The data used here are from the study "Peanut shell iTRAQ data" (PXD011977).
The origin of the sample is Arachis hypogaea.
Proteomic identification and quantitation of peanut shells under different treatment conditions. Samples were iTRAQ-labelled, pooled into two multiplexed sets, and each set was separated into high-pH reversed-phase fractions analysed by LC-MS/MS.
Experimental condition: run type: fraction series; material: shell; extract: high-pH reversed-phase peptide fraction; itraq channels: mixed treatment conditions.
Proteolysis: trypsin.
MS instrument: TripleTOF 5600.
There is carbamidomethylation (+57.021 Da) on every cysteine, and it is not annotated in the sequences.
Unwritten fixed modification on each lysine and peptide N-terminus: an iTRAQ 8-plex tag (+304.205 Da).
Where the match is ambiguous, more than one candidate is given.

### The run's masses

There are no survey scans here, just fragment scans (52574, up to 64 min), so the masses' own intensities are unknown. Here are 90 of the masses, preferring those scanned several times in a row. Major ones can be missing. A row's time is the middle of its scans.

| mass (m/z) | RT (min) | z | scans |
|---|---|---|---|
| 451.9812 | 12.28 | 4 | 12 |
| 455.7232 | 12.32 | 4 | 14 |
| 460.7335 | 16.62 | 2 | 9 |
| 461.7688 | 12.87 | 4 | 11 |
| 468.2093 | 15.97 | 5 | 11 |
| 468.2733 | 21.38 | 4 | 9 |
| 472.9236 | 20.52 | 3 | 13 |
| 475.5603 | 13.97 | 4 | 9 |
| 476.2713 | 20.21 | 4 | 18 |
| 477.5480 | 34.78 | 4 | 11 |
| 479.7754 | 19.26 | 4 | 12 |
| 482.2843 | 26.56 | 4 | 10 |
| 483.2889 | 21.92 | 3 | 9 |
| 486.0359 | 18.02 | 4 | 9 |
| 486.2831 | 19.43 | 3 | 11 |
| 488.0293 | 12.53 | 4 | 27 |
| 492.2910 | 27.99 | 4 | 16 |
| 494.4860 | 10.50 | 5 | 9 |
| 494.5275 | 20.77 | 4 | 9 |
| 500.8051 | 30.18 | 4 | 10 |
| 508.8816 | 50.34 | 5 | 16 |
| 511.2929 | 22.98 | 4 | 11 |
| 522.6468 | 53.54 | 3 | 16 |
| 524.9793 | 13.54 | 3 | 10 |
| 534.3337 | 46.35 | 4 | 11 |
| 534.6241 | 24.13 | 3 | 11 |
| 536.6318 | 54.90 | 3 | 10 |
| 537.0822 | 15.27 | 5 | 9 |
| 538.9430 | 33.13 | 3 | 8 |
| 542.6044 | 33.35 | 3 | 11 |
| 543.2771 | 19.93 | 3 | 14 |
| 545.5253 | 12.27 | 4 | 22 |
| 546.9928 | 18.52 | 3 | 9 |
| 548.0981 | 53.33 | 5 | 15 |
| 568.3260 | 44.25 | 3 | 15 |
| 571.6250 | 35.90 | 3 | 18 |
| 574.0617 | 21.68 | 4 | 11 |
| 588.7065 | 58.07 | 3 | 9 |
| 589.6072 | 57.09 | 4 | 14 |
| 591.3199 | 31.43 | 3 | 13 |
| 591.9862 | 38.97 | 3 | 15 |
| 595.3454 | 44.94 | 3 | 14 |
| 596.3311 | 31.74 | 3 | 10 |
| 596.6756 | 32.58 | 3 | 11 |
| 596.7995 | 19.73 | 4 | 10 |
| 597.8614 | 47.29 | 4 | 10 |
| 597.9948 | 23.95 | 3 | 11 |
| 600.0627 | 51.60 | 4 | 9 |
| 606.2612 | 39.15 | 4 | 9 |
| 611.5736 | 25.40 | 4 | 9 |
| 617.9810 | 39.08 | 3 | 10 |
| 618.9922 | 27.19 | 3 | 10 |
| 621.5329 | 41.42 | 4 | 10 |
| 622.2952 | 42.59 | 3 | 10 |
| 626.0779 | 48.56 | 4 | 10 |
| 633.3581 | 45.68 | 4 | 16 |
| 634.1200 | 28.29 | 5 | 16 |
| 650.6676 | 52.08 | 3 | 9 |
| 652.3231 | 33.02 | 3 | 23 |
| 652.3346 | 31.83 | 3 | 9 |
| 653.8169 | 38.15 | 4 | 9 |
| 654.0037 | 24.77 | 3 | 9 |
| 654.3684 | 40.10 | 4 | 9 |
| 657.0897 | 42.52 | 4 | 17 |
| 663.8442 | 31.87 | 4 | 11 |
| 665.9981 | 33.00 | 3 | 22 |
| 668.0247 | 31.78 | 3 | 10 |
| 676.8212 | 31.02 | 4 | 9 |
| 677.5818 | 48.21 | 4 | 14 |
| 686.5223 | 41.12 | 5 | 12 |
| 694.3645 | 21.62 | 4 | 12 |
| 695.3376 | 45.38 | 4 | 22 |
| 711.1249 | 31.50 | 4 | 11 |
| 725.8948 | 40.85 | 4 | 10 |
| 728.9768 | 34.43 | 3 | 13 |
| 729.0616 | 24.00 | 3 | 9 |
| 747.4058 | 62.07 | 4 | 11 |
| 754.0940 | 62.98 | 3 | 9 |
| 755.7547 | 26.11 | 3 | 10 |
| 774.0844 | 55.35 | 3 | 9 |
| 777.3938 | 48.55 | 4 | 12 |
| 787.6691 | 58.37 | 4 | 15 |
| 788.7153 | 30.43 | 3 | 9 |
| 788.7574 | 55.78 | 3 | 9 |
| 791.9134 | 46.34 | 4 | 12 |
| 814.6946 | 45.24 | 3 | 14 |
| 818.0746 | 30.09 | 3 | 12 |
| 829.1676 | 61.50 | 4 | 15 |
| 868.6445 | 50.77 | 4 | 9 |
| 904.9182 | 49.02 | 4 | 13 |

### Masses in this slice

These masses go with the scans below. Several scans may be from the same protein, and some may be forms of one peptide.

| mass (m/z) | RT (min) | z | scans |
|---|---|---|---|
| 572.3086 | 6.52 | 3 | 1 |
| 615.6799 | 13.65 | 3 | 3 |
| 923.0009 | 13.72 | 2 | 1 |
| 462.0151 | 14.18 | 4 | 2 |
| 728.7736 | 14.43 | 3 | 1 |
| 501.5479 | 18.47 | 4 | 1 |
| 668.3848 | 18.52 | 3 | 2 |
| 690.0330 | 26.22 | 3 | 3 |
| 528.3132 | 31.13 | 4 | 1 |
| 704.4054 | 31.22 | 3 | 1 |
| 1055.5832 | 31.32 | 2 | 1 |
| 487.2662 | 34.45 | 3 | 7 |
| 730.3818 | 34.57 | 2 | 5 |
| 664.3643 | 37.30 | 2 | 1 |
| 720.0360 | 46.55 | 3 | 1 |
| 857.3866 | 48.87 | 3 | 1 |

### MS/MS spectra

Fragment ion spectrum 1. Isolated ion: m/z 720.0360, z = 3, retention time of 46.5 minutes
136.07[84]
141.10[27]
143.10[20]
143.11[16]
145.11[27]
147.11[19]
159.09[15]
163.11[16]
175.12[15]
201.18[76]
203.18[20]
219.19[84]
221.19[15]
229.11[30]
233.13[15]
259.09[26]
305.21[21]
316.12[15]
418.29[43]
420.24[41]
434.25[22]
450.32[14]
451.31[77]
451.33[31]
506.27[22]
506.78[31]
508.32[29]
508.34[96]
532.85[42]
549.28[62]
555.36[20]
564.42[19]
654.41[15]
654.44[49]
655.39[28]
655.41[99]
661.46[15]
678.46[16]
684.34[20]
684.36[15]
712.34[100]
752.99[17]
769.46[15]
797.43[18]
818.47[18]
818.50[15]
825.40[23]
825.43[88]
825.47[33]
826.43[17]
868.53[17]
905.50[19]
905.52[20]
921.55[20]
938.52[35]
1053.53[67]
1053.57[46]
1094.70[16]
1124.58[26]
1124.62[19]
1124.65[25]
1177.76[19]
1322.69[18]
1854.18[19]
Peptide: DEYLLDAESYFGK
Probability: 0.99
Competing matches: nothing close
Interpreted peaks:
y1 451.31
y2 508.34
y3 655.41
y4 818.47
y5 905.50
b1 420.24
b2 549.28
b3 712.34
b4 825.43
b5 938.52
b6 1053.53
b7 1124.58
a3 684.36
a4 797.43

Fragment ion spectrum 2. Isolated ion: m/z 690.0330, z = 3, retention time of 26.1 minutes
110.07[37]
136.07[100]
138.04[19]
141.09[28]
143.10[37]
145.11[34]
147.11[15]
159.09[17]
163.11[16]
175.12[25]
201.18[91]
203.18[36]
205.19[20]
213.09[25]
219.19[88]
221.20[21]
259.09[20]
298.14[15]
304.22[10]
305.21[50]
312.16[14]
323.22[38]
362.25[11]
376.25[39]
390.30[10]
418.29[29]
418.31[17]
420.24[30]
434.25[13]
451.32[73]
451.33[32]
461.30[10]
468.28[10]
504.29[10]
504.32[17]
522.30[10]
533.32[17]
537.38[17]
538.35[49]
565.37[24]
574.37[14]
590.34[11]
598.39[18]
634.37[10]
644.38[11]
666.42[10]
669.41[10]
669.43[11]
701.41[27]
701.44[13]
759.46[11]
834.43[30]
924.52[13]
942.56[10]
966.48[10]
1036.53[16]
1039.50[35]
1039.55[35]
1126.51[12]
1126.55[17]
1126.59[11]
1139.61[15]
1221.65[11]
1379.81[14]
Peptide: LFTEEDVTQYSK
Probability: 0.99
Competing matches: nothing close
Interpreted peaks:
y1 451.32
y2 538.35
y3 701.41
b1 418.29
b2 565.37
b3 666.42
y7-H2O 1126.59
b8-H2O 1221.65
a1 390.30
a2 537.38
imm. Y 136.07

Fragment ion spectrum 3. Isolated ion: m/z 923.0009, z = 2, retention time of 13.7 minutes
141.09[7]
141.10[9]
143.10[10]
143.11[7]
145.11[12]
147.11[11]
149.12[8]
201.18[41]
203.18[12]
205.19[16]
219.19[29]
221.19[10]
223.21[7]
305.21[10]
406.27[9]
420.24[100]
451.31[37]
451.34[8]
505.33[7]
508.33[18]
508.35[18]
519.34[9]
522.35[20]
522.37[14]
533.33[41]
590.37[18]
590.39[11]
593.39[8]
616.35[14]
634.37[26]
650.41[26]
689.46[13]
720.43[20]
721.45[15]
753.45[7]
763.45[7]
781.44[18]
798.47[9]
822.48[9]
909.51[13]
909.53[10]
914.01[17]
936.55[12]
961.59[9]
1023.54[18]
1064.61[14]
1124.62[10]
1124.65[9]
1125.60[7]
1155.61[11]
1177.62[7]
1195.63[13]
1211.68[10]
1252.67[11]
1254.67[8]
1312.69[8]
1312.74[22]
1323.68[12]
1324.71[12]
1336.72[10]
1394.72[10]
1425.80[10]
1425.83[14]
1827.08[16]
Peptide: DITFQNTAGAAK
Probability: 0.99
Competing matches: nothing close
Interpreted peaks:
y1 451.31
y2 522.35
y3 593.39
y4 650.41
y5 721.45
y6 822.48
y7 936.55
y8 1064.61
y9 1211.68
y10 1312.69
y11 1425.80
b1 420.24
b2 533.33
b3 634.37
b4 781.44
b5 909.51
b6 1023.54
b8 1195.63
b10 1323.68
b11 1394.72
b3-H2O 616.35
b8-H2O 1177.62
a2 505.33
a4 753.45
prec-H2O^2 914.01
whole tag 305.21

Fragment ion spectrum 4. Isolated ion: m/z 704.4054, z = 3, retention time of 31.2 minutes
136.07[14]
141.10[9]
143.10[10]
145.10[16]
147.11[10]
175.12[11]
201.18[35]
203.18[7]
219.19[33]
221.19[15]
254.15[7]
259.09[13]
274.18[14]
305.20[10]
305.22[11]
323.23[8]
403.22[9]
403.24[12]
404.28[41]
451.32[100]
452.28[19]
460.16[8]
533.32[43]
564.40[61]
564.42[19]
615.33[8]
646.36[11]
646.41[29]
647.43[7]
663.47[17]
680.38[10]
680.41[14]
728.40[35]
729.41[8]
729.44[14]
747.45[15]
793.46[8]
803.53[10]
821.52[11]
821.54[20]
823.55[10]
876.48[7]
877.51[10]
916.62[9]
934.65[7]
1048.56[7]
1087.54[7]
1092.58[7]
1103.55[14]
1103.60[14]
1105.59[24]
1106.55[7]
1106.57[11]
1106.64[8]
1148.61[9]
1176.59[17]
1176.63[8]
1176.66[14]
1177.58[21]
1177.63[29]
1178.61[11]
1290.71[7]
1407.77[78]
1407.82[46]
Peptide: VELTEGDGALGTVLK at M+1
Probability: 0.99
Competing matches: nothing close
Interpreted peaks:
y1 451.32
y2 564.40
y3 663.47
y5 821.54
b1 404.28
b2 533.32
b3 646.41
b4 747.45
b5 876.48
b7 1048.56
b9 1176.59
y5-H2O 803.53
y6-H2O 916.62
b4-H2O 729.44
b8-H2O 1087.54
a9 1148.61

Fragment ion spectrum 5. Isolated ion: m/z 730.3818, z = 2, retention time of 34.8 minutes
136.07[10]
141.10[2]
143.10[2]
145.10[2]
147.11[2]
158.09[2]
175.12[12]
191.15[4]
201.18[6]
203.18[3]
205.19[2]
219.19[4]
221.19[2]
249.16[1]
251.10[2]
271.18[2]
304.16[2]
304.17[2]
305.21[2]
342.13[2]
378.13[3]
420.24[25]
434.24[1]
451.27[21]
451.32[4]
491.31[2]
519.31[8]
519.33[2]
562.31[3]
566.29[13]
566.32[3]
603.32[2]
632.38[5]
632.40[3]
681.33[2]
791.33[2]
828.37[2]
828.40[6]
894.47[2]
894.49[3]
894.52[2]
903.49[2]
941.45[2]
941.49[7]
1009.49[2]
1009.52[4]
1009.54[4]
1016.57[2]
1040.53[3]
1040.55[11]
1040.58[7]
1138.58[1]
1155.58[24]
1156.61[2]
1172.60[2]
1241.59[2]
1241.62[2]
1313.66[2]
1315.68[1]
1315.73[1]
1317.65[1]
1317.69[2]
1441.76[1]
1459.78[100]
Peptide: DVIFDDYLR
Probability: 0.99
Competing matches: nothing close
Interpreted peaks:
y1 175.12
y3 451.27
y4 566.29
y5 681.33
y6 828.40
y7 941.49
y8 1040.55
b1 420.24
b2 519.31
b3 632.40
b5 894.49
b6 1009.52
b7 1172.60
y1-NH3 158.09
y2-NH3 271.18
y3-NH3 434.24
a2 491.31
prec 1459.78
int(FDD) 378.13
imm. Y 136.07

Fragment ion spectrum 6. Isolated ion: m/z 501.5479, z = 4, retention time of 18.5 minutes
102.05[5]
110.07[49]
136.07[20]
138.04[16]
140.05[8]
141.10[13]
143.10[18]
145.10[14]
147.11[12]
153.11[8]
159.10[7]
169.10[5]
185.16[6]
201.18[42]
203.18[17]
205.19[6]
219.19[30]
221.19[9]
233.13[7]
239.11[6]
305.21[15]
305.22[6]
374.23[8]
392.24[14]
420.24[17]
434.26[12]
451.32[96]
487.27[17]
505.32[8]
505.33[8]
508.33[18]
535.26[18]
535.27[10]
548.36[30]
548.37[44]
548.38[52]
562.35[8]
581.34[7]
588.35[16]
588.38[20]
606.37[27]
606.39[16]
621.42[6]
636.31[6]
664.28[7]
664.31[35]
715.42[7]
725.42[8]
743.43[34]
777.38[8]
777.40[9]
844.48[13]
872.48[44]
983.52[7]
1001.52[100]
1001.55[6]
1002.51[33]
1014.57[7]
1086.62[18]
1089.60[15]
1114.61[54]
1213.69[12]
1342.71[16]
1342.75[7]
Peptide: SLTHEEIVEIPK
Probability: 0.99
Competing matches: nothing close
Interpreted peaks:
y1 451.32
y2 548.37
b1 392.24
b2 505.33
b3 606.37
b4 743.43
b5 872.48
b6 1001.52
b7 1114.61
b8 1213.69
b9 1342.71
b3-H2O 588.38
b4-H2O 725.42
b6-H2O 983.52
a5 844.48
int(TH) 239.11
imm. H 110.07

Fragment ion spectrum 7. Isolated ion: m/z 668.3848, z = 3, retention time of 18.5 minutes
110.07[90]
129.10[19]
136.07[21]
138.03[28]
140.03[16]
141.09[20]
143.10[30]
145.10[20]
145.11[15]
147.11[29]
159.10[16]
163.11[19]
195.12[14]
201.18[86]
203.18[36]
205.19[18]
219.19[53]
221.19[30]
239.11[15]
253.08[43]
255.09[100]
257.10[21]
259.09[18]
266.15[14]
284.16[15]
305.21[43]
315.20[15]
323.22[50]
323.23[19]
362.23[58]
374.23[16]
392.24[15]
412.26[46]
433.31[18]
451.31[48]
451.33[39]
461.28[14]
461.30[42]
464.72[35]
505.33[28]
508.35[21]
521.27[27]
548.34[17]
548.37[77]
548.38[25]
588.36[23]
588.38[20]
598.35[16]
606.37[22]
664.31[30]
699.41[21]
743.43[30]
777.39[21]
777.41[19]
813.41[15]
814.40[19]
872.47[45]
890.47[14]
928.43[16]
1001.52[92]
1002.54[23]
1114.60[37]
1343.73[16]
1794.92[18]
Same neutral mass as scan 6, at another charge and at about the same time. Recurring here: scan 6's b1, b2, b3, b4, b5, b6, b7 and y2.
Peptide: SLTHEEIVEIPK
Probability: 0.99
Competing matches: nothing close
Interpreted peaks:
y2 548.37
b1 392.24
b2 505.33
b3 606.37
b4 743.43
b5 872.47
b6 1001.52
b7 1114.60
y1-H2O 433.31
b3-H2O 588.36
imm. H 110.07
whole tag 305.21

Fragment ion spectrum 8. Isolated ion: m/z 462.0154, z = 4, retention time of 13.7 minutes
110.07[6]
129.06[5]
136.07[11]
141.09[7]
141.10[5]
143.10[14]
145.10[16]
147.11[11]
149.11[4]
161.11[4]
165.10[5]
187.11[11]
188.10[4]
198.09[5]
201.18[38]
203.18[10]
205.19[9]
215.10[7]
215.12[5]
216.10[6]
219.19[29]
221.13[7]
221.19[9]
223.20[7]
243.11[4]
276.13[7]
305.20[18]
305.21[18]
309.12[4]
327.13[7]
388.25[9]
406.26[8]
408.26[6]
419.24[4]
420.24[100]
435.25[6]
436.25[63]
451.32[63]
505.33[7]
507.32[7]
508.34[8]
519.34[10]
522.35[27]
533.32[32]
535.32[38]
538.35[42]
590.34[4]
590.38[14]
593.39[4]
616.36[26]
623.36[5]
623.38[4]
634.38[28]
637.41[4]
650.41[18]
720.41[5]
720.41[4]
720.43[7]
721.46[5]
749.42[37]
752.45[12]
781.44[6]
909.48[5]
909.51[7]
Same neutral mass as scan 3, in a different charge state and at about the same time. The peaks in common include scan 3's b2, b3, b4, y1, y2, y3, y4 and y5.
Peptide: DITFQNTAGAAK
Probability: 0.99
Competing matches: nothing close
Interpreted peaks:
y1 451.32
y2 522.35
y3 593.39
y4 650.41
y5 721.46
b1 420.24
b2 533.32
b3 634.38
b4 781.44
b3-H2O 616.36
a2 505.33
whole tag 305.21

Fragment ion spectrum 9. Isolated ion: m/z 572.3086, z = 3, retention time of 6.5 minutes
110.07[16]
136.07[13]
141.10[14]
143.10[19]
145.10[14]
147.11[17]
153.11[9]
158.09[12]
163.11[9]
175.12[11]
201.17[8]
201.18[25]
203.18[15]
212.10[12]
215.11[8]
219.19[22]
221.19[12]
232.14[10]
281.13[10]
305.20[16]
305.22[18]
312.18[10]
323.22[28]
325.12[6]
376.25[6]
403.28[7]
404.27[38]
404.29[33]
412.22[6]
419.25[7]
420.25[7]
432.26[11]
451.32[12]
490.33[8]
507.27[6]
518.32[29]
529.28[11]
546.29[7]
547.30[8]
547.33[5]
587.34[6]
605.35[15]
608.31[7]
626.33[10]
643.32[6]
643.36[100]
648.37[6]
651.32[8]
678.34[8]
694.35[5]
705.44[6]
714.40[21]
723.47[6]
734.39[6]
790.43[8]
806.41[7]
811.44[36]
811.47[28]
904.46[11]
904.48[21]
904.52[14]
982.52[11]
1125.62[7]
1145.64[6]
Peptide: VNSQGNPAPNSLGR
Probability: 0.99
Competing matches: nothing close
Interpreted peaks:
y2 232.14
y4 432.26
y5 546.29
y6 643.36
y7 714.40
y8 811.44
y10 982.52
b1 404.29
b2 518.32
b3 605.35
b5 790.43
b6 904.48
y2-NH3 215.11
y5-NH3 529.28
y6-NH3 626.33
b3-H2O 587.34
a2 490.33

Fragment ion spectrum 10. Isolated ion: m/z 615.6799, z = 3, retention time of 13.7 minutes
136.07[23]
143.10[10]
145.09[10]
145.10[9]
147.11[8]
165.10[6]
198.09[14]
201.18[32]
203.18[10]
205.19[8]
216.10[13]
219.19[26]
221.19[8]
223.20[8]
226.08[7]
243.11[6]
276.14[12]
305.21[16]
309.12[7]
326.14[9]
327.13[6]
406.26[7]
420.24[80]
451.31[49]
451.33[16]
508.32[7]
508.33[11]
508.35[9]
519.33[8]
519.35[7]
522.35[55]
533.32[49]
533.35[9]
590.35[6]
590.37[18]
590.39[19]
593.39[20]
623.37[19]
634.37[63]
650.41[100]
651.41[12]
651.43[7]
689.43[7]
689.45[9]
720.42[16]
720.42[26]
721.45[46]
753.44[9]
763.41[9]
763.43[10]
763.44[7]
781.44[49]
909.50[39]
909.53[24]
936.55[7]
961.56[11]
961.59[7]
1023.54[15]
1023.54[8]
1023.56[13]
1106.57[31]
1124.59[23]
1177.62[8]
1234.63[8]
The same neutral mass as scan 8, in a different charge state and at about the same time. The peaks in common include that scan's b2, b3, b4, y1, y2, y3, y4 and y5.
Peptide: DITFQNTAGAAK
Probability: 0.99
Competing matches: nothing close
Interpreted peaks:
y1 451.31
y2 522.35
y3 593.39
y4 650.41
y5 721.45
y7 936.55
b1 420.24
b2 533.32
b3 634.37
b4 781.44
b5 909.50
b6 1023.54
b7 1124.59
b4-H2O 763.43
b7-H2O 1106.57
b8-H2O 1177.62
b9-H2O 1234.63
int(NT-H2O) 198.09
int(NT) 216.10
int(QN) 243.11
int(FQ) 276.14
whole tag 305.21

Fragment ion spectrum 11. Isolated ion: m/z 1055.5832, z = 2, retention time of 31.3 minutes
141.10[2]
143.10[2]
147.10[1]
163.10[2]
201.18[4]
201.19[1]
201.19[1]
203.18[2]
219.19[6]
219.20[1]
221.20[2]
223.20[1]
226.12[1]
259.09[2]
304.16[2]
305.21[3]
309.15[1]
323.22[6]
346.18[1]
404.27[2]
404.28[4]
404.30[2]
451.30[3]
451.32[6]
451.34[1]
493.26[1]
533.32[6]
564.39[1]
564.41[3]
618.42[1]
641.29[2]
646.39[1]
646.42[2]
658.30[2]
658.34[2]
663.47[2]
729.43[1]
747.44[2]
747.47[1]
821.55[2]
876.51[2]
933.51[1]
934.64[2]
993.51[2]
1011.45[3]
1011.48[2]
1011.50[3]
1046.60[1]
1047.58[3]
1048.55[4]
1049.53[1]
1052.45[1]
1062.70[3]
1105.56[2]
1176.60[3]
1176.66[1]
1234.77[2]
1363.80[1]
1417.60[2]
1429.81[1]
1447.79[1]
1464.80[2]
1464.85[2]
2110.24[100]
Peptide: VELTEGDGALGTVLK
Probability: 0.99
Competing matches: nothing close
Interpreted peaks:
y1 451.32
y3 663.47
y5 821.55
y6 934.64
y8 1062.70
y12 1464.80
b1 404.28
b2 533.32
b3 646.42
b4 747.44
b5 876.51
b6 933.51
b7 1048.55
b8 1105.56
b9 1176.60
b12 1447.79
b4-H2O 729.43
a3 618.42
prec-H2O^2 1046.60
prec 2110.24

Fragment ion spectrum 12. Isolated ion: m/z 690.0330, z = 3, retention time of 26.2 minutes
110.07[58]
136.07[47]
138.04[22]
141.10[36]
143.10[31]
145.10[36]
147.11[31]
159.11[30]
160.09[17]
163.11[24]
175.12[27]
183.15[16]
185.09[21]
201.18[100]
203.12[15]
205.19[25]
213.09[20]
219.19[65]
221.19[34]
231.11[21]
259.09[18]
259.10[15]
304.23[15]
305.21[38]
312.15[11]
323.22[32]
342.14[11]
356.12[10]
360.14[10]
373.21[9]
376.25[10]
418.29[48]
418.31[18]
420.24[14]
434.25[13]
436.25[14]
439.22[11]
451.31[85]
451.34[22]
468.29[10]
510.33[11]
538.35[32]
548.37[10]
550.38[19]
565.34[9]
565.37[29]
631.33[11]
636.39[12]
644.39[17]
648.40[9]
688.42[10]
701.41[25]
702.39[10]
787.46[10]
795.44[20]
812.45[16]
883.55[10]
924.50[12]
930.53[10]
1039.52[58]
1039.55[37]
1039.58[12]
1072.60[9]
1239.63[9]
The same precursor as scan 2 and at about the same time. The peaks in common include that scan's b1, b2, y1, y2 and y3.
Peptide: LFTEEDVTQYSK
Probability: 0.99
Competing matches: nothing close
Interpreted peaks:
y1 451.31
y2 538.35
y3 701.41
y5 930.53
b1 418.29
b2 565.37
b4 795.44
b5 924.50
b6 1039.52
b8 1239.63
y4-NH3 812.45
b3-H2O 648.40
imm. Y 136.07
whole tag 305.21

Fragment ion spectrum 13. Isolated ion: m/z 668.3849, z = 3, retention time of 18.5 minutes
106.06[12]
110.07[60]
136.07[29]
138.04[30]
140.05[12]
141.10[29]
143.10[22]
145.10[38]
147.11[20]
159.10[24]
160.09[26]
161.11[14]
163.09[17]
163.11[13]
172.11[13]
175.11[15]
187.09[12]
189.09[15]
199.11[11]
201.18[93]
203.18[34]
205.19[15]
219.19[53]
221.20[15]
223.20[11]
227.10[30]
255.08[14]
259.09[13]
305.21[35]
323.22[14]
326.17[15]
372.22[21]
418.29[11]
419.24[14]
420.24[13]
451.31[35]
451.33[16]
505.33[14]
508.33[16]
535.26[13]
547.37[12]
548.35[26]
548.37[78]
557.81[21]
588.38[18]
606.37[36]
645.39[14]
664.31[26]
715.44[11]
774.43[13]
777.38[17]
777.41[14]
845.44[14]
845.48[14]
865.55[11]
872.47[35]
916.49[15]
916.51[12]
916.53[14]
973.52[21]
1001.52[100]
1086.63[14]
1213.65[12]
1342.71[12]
Same precursor as scan 7 and at about the same time. Recurring here: scan 7's b2, b3, b5, b6 and y2.
Peptide: SLTHEEIVEIPK
Probability: 0.99
Competing matches: nothing close
Interpreted peaks:
y1 451.31
y2 548.37
b2 505.33
b3 606.37
b4^2 372.22
b5 872.47
b6 1001.52
b7^2 557.81
b8 1213.65
b9 1342.71
b3-H2O 588.38
a6 973.52
imm. H 110.07
whole tag 305.21

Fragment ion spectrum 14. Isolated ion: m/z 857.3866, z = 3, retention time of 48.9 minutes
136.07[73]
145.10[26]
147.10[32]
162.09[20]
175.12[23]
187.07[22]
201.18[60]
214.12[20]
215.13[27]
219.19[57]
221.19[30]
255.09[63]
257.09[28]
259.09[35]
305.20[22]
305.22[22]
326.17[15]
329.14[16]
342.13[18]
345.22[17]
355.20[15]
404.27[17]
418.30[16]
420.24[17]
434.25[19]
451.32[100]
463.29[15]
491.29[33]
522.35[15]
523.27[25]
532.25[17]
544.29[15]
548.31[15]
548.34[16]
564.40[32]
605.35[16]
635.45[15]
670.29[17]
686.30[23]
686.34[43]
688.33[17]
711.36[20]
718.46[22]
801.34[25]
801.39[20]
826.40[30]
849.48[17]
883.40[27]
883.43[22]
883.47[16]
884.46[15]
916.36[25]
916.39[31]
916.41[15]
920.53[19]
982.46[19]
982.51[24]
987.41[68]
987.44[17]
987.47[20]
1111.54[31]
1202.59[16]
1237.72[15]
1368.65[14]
Peptide: WGYN(deam)GVEAGETLADDYFNSR at M+1
Probability: 0.45
Competing matches: nothing close
Interpreted peaks:
y1 175.12
y4 523.27
y6 801.34
y7 916.39
y8 987.41
b1 491.29
b2 548.31
b3 711.36
b4 826.40
b5 883.43
b6 982.51
b7 1111.54
b10 1368.65
imm. Y 136.07

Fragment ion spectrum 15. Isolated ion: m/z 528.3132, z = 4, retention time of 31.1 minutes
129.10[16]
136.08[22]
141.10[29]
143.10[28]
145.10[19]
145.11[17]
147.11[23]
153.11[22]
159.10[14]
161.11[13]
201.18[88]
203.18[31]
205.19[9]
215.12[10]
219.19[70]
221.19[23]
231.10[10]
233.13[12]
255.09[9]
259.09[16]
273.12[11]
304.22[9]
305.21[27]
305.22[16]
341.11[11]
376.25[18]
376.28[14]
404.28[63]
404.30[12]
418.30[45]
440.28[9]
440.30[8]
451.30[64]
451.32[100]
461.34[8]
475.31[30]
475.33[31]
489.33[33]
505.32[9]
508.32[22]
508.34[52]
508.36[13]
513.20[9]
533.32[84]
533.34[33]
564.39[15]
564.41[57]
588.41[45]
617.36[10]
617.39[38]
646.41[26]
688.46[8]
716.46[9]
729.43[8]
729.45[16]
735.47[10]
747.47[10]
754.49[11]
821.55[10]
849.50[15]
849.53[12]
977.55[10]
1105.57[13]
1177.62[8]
The same neutral mass as scan 11, at another charge and at about the same time. The peaks in common include scan 11's b1, b2, b3, b8, y1 and y5.
Peptide: VELTEGDGALGTVLK
Probability: 0.99
Competing matches: nothing close
Interpreted peaks:
y1 451.32
y2 564.41
y5 821.55
b1 404.28
b2 533.32
b3 646.41
b8 1105.57
b4-H2O 729.45
a1 376.28
a2 505.32

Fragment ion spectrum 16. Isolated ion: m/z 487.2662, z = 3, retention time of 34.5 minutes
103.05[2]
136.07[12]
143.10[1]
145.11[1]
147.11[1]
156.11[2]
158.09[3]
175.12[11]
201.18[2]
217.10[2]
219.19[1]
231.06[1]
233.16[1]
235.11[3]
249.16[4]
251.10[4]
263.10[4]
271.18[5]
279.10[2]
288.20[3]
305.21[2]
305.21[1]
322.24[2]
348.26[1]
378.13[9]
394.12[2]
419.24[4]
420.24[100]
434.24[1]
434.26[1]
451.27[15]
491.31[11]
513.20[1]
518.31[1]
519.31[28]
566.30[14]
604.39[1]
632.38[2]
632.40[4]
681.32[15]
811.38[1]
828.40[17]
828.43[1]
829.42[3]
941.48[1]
Same neutral mass as scan 5, in a different charge state and at about the same time. Shared peaks include that scan's b2, b3, y1, y3, y4, y5, y6 and y7.
Peptide: DVIFDDYLR
Probability: 0.99
Competing matches: nothing close
Interpreted peaks:
y1 175.12
y2 288.20
y3 451.27
y4 566.30
y5 681.32
y6 828.40
y7 941.48
b1 420.24
b2 519.31
b3 632.40
y1-NH3 158.09
y2-NH3 271.18
y3-NH3 434.24
y6-NH3 811.38
a2 491.31
a3 604.39
int(DD) 231.06
int(FD-CO) 235.11
int(FD) 263.10
int(DY) 279.10
int(FDD) 378.13
int(DDY) 394.12
imm. Y 136.07

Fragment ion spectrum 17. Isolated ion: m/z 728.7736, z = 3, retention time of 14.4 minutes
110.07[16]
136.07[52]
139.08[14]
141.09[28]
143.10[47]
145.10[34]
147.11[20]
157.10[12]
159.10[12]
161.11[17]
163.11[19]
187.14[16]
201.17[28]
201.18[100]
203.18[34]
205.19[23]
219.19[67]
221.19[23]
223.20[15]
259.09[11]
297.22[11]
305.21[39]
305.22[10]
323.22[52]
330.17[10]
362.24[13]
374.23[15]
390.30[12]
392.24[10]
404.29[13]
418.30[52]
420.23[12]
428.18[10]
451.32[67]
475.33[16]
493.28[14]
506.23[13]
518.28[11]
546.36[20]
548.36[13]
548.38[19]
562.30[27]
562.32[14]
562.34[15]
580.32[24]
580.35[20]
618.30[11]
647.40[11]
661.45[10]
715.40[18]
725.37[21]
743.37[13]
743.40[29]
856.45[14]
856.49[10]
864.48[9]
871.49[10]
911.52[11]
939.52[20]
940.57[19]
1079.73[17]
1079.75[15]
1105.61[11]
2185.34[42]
Peptide: IGATTDLEPVKK
Probability: 0.90
Competing matches: nothing close
Interpreted peaks:
y1 451.32
y4 1079.75
y6^2 661.45
b1 418.30
b3 546.36
b4 647.40
b8 1105.61
a1 390.30

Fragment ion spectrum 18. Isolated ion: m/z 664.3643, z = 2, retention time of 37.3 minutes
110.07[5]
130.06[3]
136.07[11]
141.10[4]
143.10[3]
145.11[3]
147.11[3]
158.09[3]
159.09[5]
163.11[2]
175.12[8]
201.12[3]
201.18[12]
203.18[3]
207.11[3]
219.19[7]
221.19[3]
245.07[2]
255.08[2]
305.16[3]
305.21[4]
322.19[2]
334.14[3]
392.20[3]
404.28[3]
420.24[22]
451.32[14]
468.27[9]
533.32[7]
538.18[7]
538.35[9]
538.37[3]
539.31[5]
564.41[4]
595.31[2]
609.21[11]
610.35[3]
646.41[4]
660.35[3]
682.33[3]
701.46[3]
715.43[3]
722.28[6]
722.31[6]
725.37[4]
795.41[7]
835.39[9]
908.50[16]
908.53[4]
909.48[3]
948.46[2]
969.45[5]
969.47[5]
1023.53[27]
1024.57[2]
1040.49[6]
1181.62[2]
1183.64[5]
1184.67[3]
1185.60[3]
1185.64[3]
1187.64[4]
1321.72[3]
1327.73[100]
Peptide: DISWISFR
Probability: 0.40
Competing matches: nothing close
Interpreted peaks:
y1 175.12
y2 322.19
y6 795.41
y7 908.50
b1 420.24
b2 533.32
y2-NH3 305.16
y3-NH3 392.20
prec 1327.73
imm. W 159.09
whole tag 305.21

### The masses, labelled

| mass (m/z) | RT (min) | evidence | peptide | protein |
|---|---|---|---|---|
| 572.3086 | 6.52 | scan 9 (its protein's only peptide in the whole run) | VNSQGNPAPNSLGR | Legume lectin domain-containing protein (A0A444XSK8) (rests on one peptide) |
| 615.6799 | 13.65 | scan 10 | DITFQNTAGAAK | Pectinesterase (A0A445EHF2) |
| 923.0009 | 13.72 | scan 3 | DITFQNTAGAAK | Pectinesterase (A0A445EHF2) |
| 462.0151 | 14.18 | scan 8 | DITFQNTAGAAK | Pectinesterase (A0A445EHF2) |
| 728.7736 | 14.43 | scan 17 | IGATTDLEPVKK | Pectinesterase (A0A445EHF2) |
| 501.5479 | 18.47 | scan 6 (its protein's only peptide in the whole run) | SLTHEEIVEIPK | Uncharacterized protein (A0A444ZYG1) (rests on one peptide) |
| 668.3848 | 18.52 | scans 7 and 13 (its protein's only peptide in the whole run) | SLTHEEIVEIPK | Uncharacterized protein (A0A444ZYG1) (rests on one peptide) |
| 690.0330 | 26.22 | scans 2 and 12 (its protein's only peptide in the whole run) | LFTEEDVTQYSK | MaoC-like domain-containing protein (A0A444YEC6) (rests on one peptide) |
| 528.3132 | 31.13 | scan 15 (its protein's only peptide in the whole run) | VELTEGDGALGTVLK | Bet v I/Major latex protein domain-containing protein (A0A445E2A1) (rests on one peptide) |
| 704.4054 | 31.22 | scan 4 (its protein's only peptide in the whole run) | VELTEGDGALGTVLK at M+1 | Bet v I/Major latex protein domain-containing protein (A0A445E2A1) (rests on one peptide) |
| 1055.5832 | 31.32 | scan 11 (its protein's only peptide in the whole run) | VELTEGDGALGTVLK | Bet v I/Major latex protein domain-containing protein (A0A445E2A1) (rests on one peptide) |
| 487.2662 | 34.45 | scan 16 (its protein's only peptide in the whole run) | DVIFDDYLR | Malate dehydrogenase [NADP], chloroplastic (A0A444XRL1) (rests on one peptide) |
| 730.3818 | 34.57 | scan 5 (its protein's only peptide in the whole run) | DVIFDDYLR | Malate dehydrogenase [NADP], chloroplastic (A0A444XRL1) (rests on one peptide) |
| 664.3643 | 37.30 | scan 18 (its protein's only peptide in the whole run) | DISWISFR (only a guess) | Uncharacterized protein (A0A445A637), if the peptide is right (rests on one peptide) |
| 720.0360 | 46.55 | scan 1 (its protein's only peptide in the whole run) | DEYLLDAESYFGK | ALIX V-shaped domain-containing protein (A0A445CY02) (rests on one peptide) |
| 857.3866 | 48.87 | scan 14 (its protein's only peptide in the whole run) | WGYN(deam)GVEAGETLADDYFNSR at M+1 (only a guess) | Aspergillus nuclease S1 (A0A444ZXD9), if the peptide is right (rests on one peptide) |

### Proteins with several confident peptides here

- Scans 3, 8, 10 and 17: 2 peptides of Pectinesterase (Ahy_A02g009573, A0A445EHF2). These scans cover residues 381-392 and 487-498 of its 600 residues.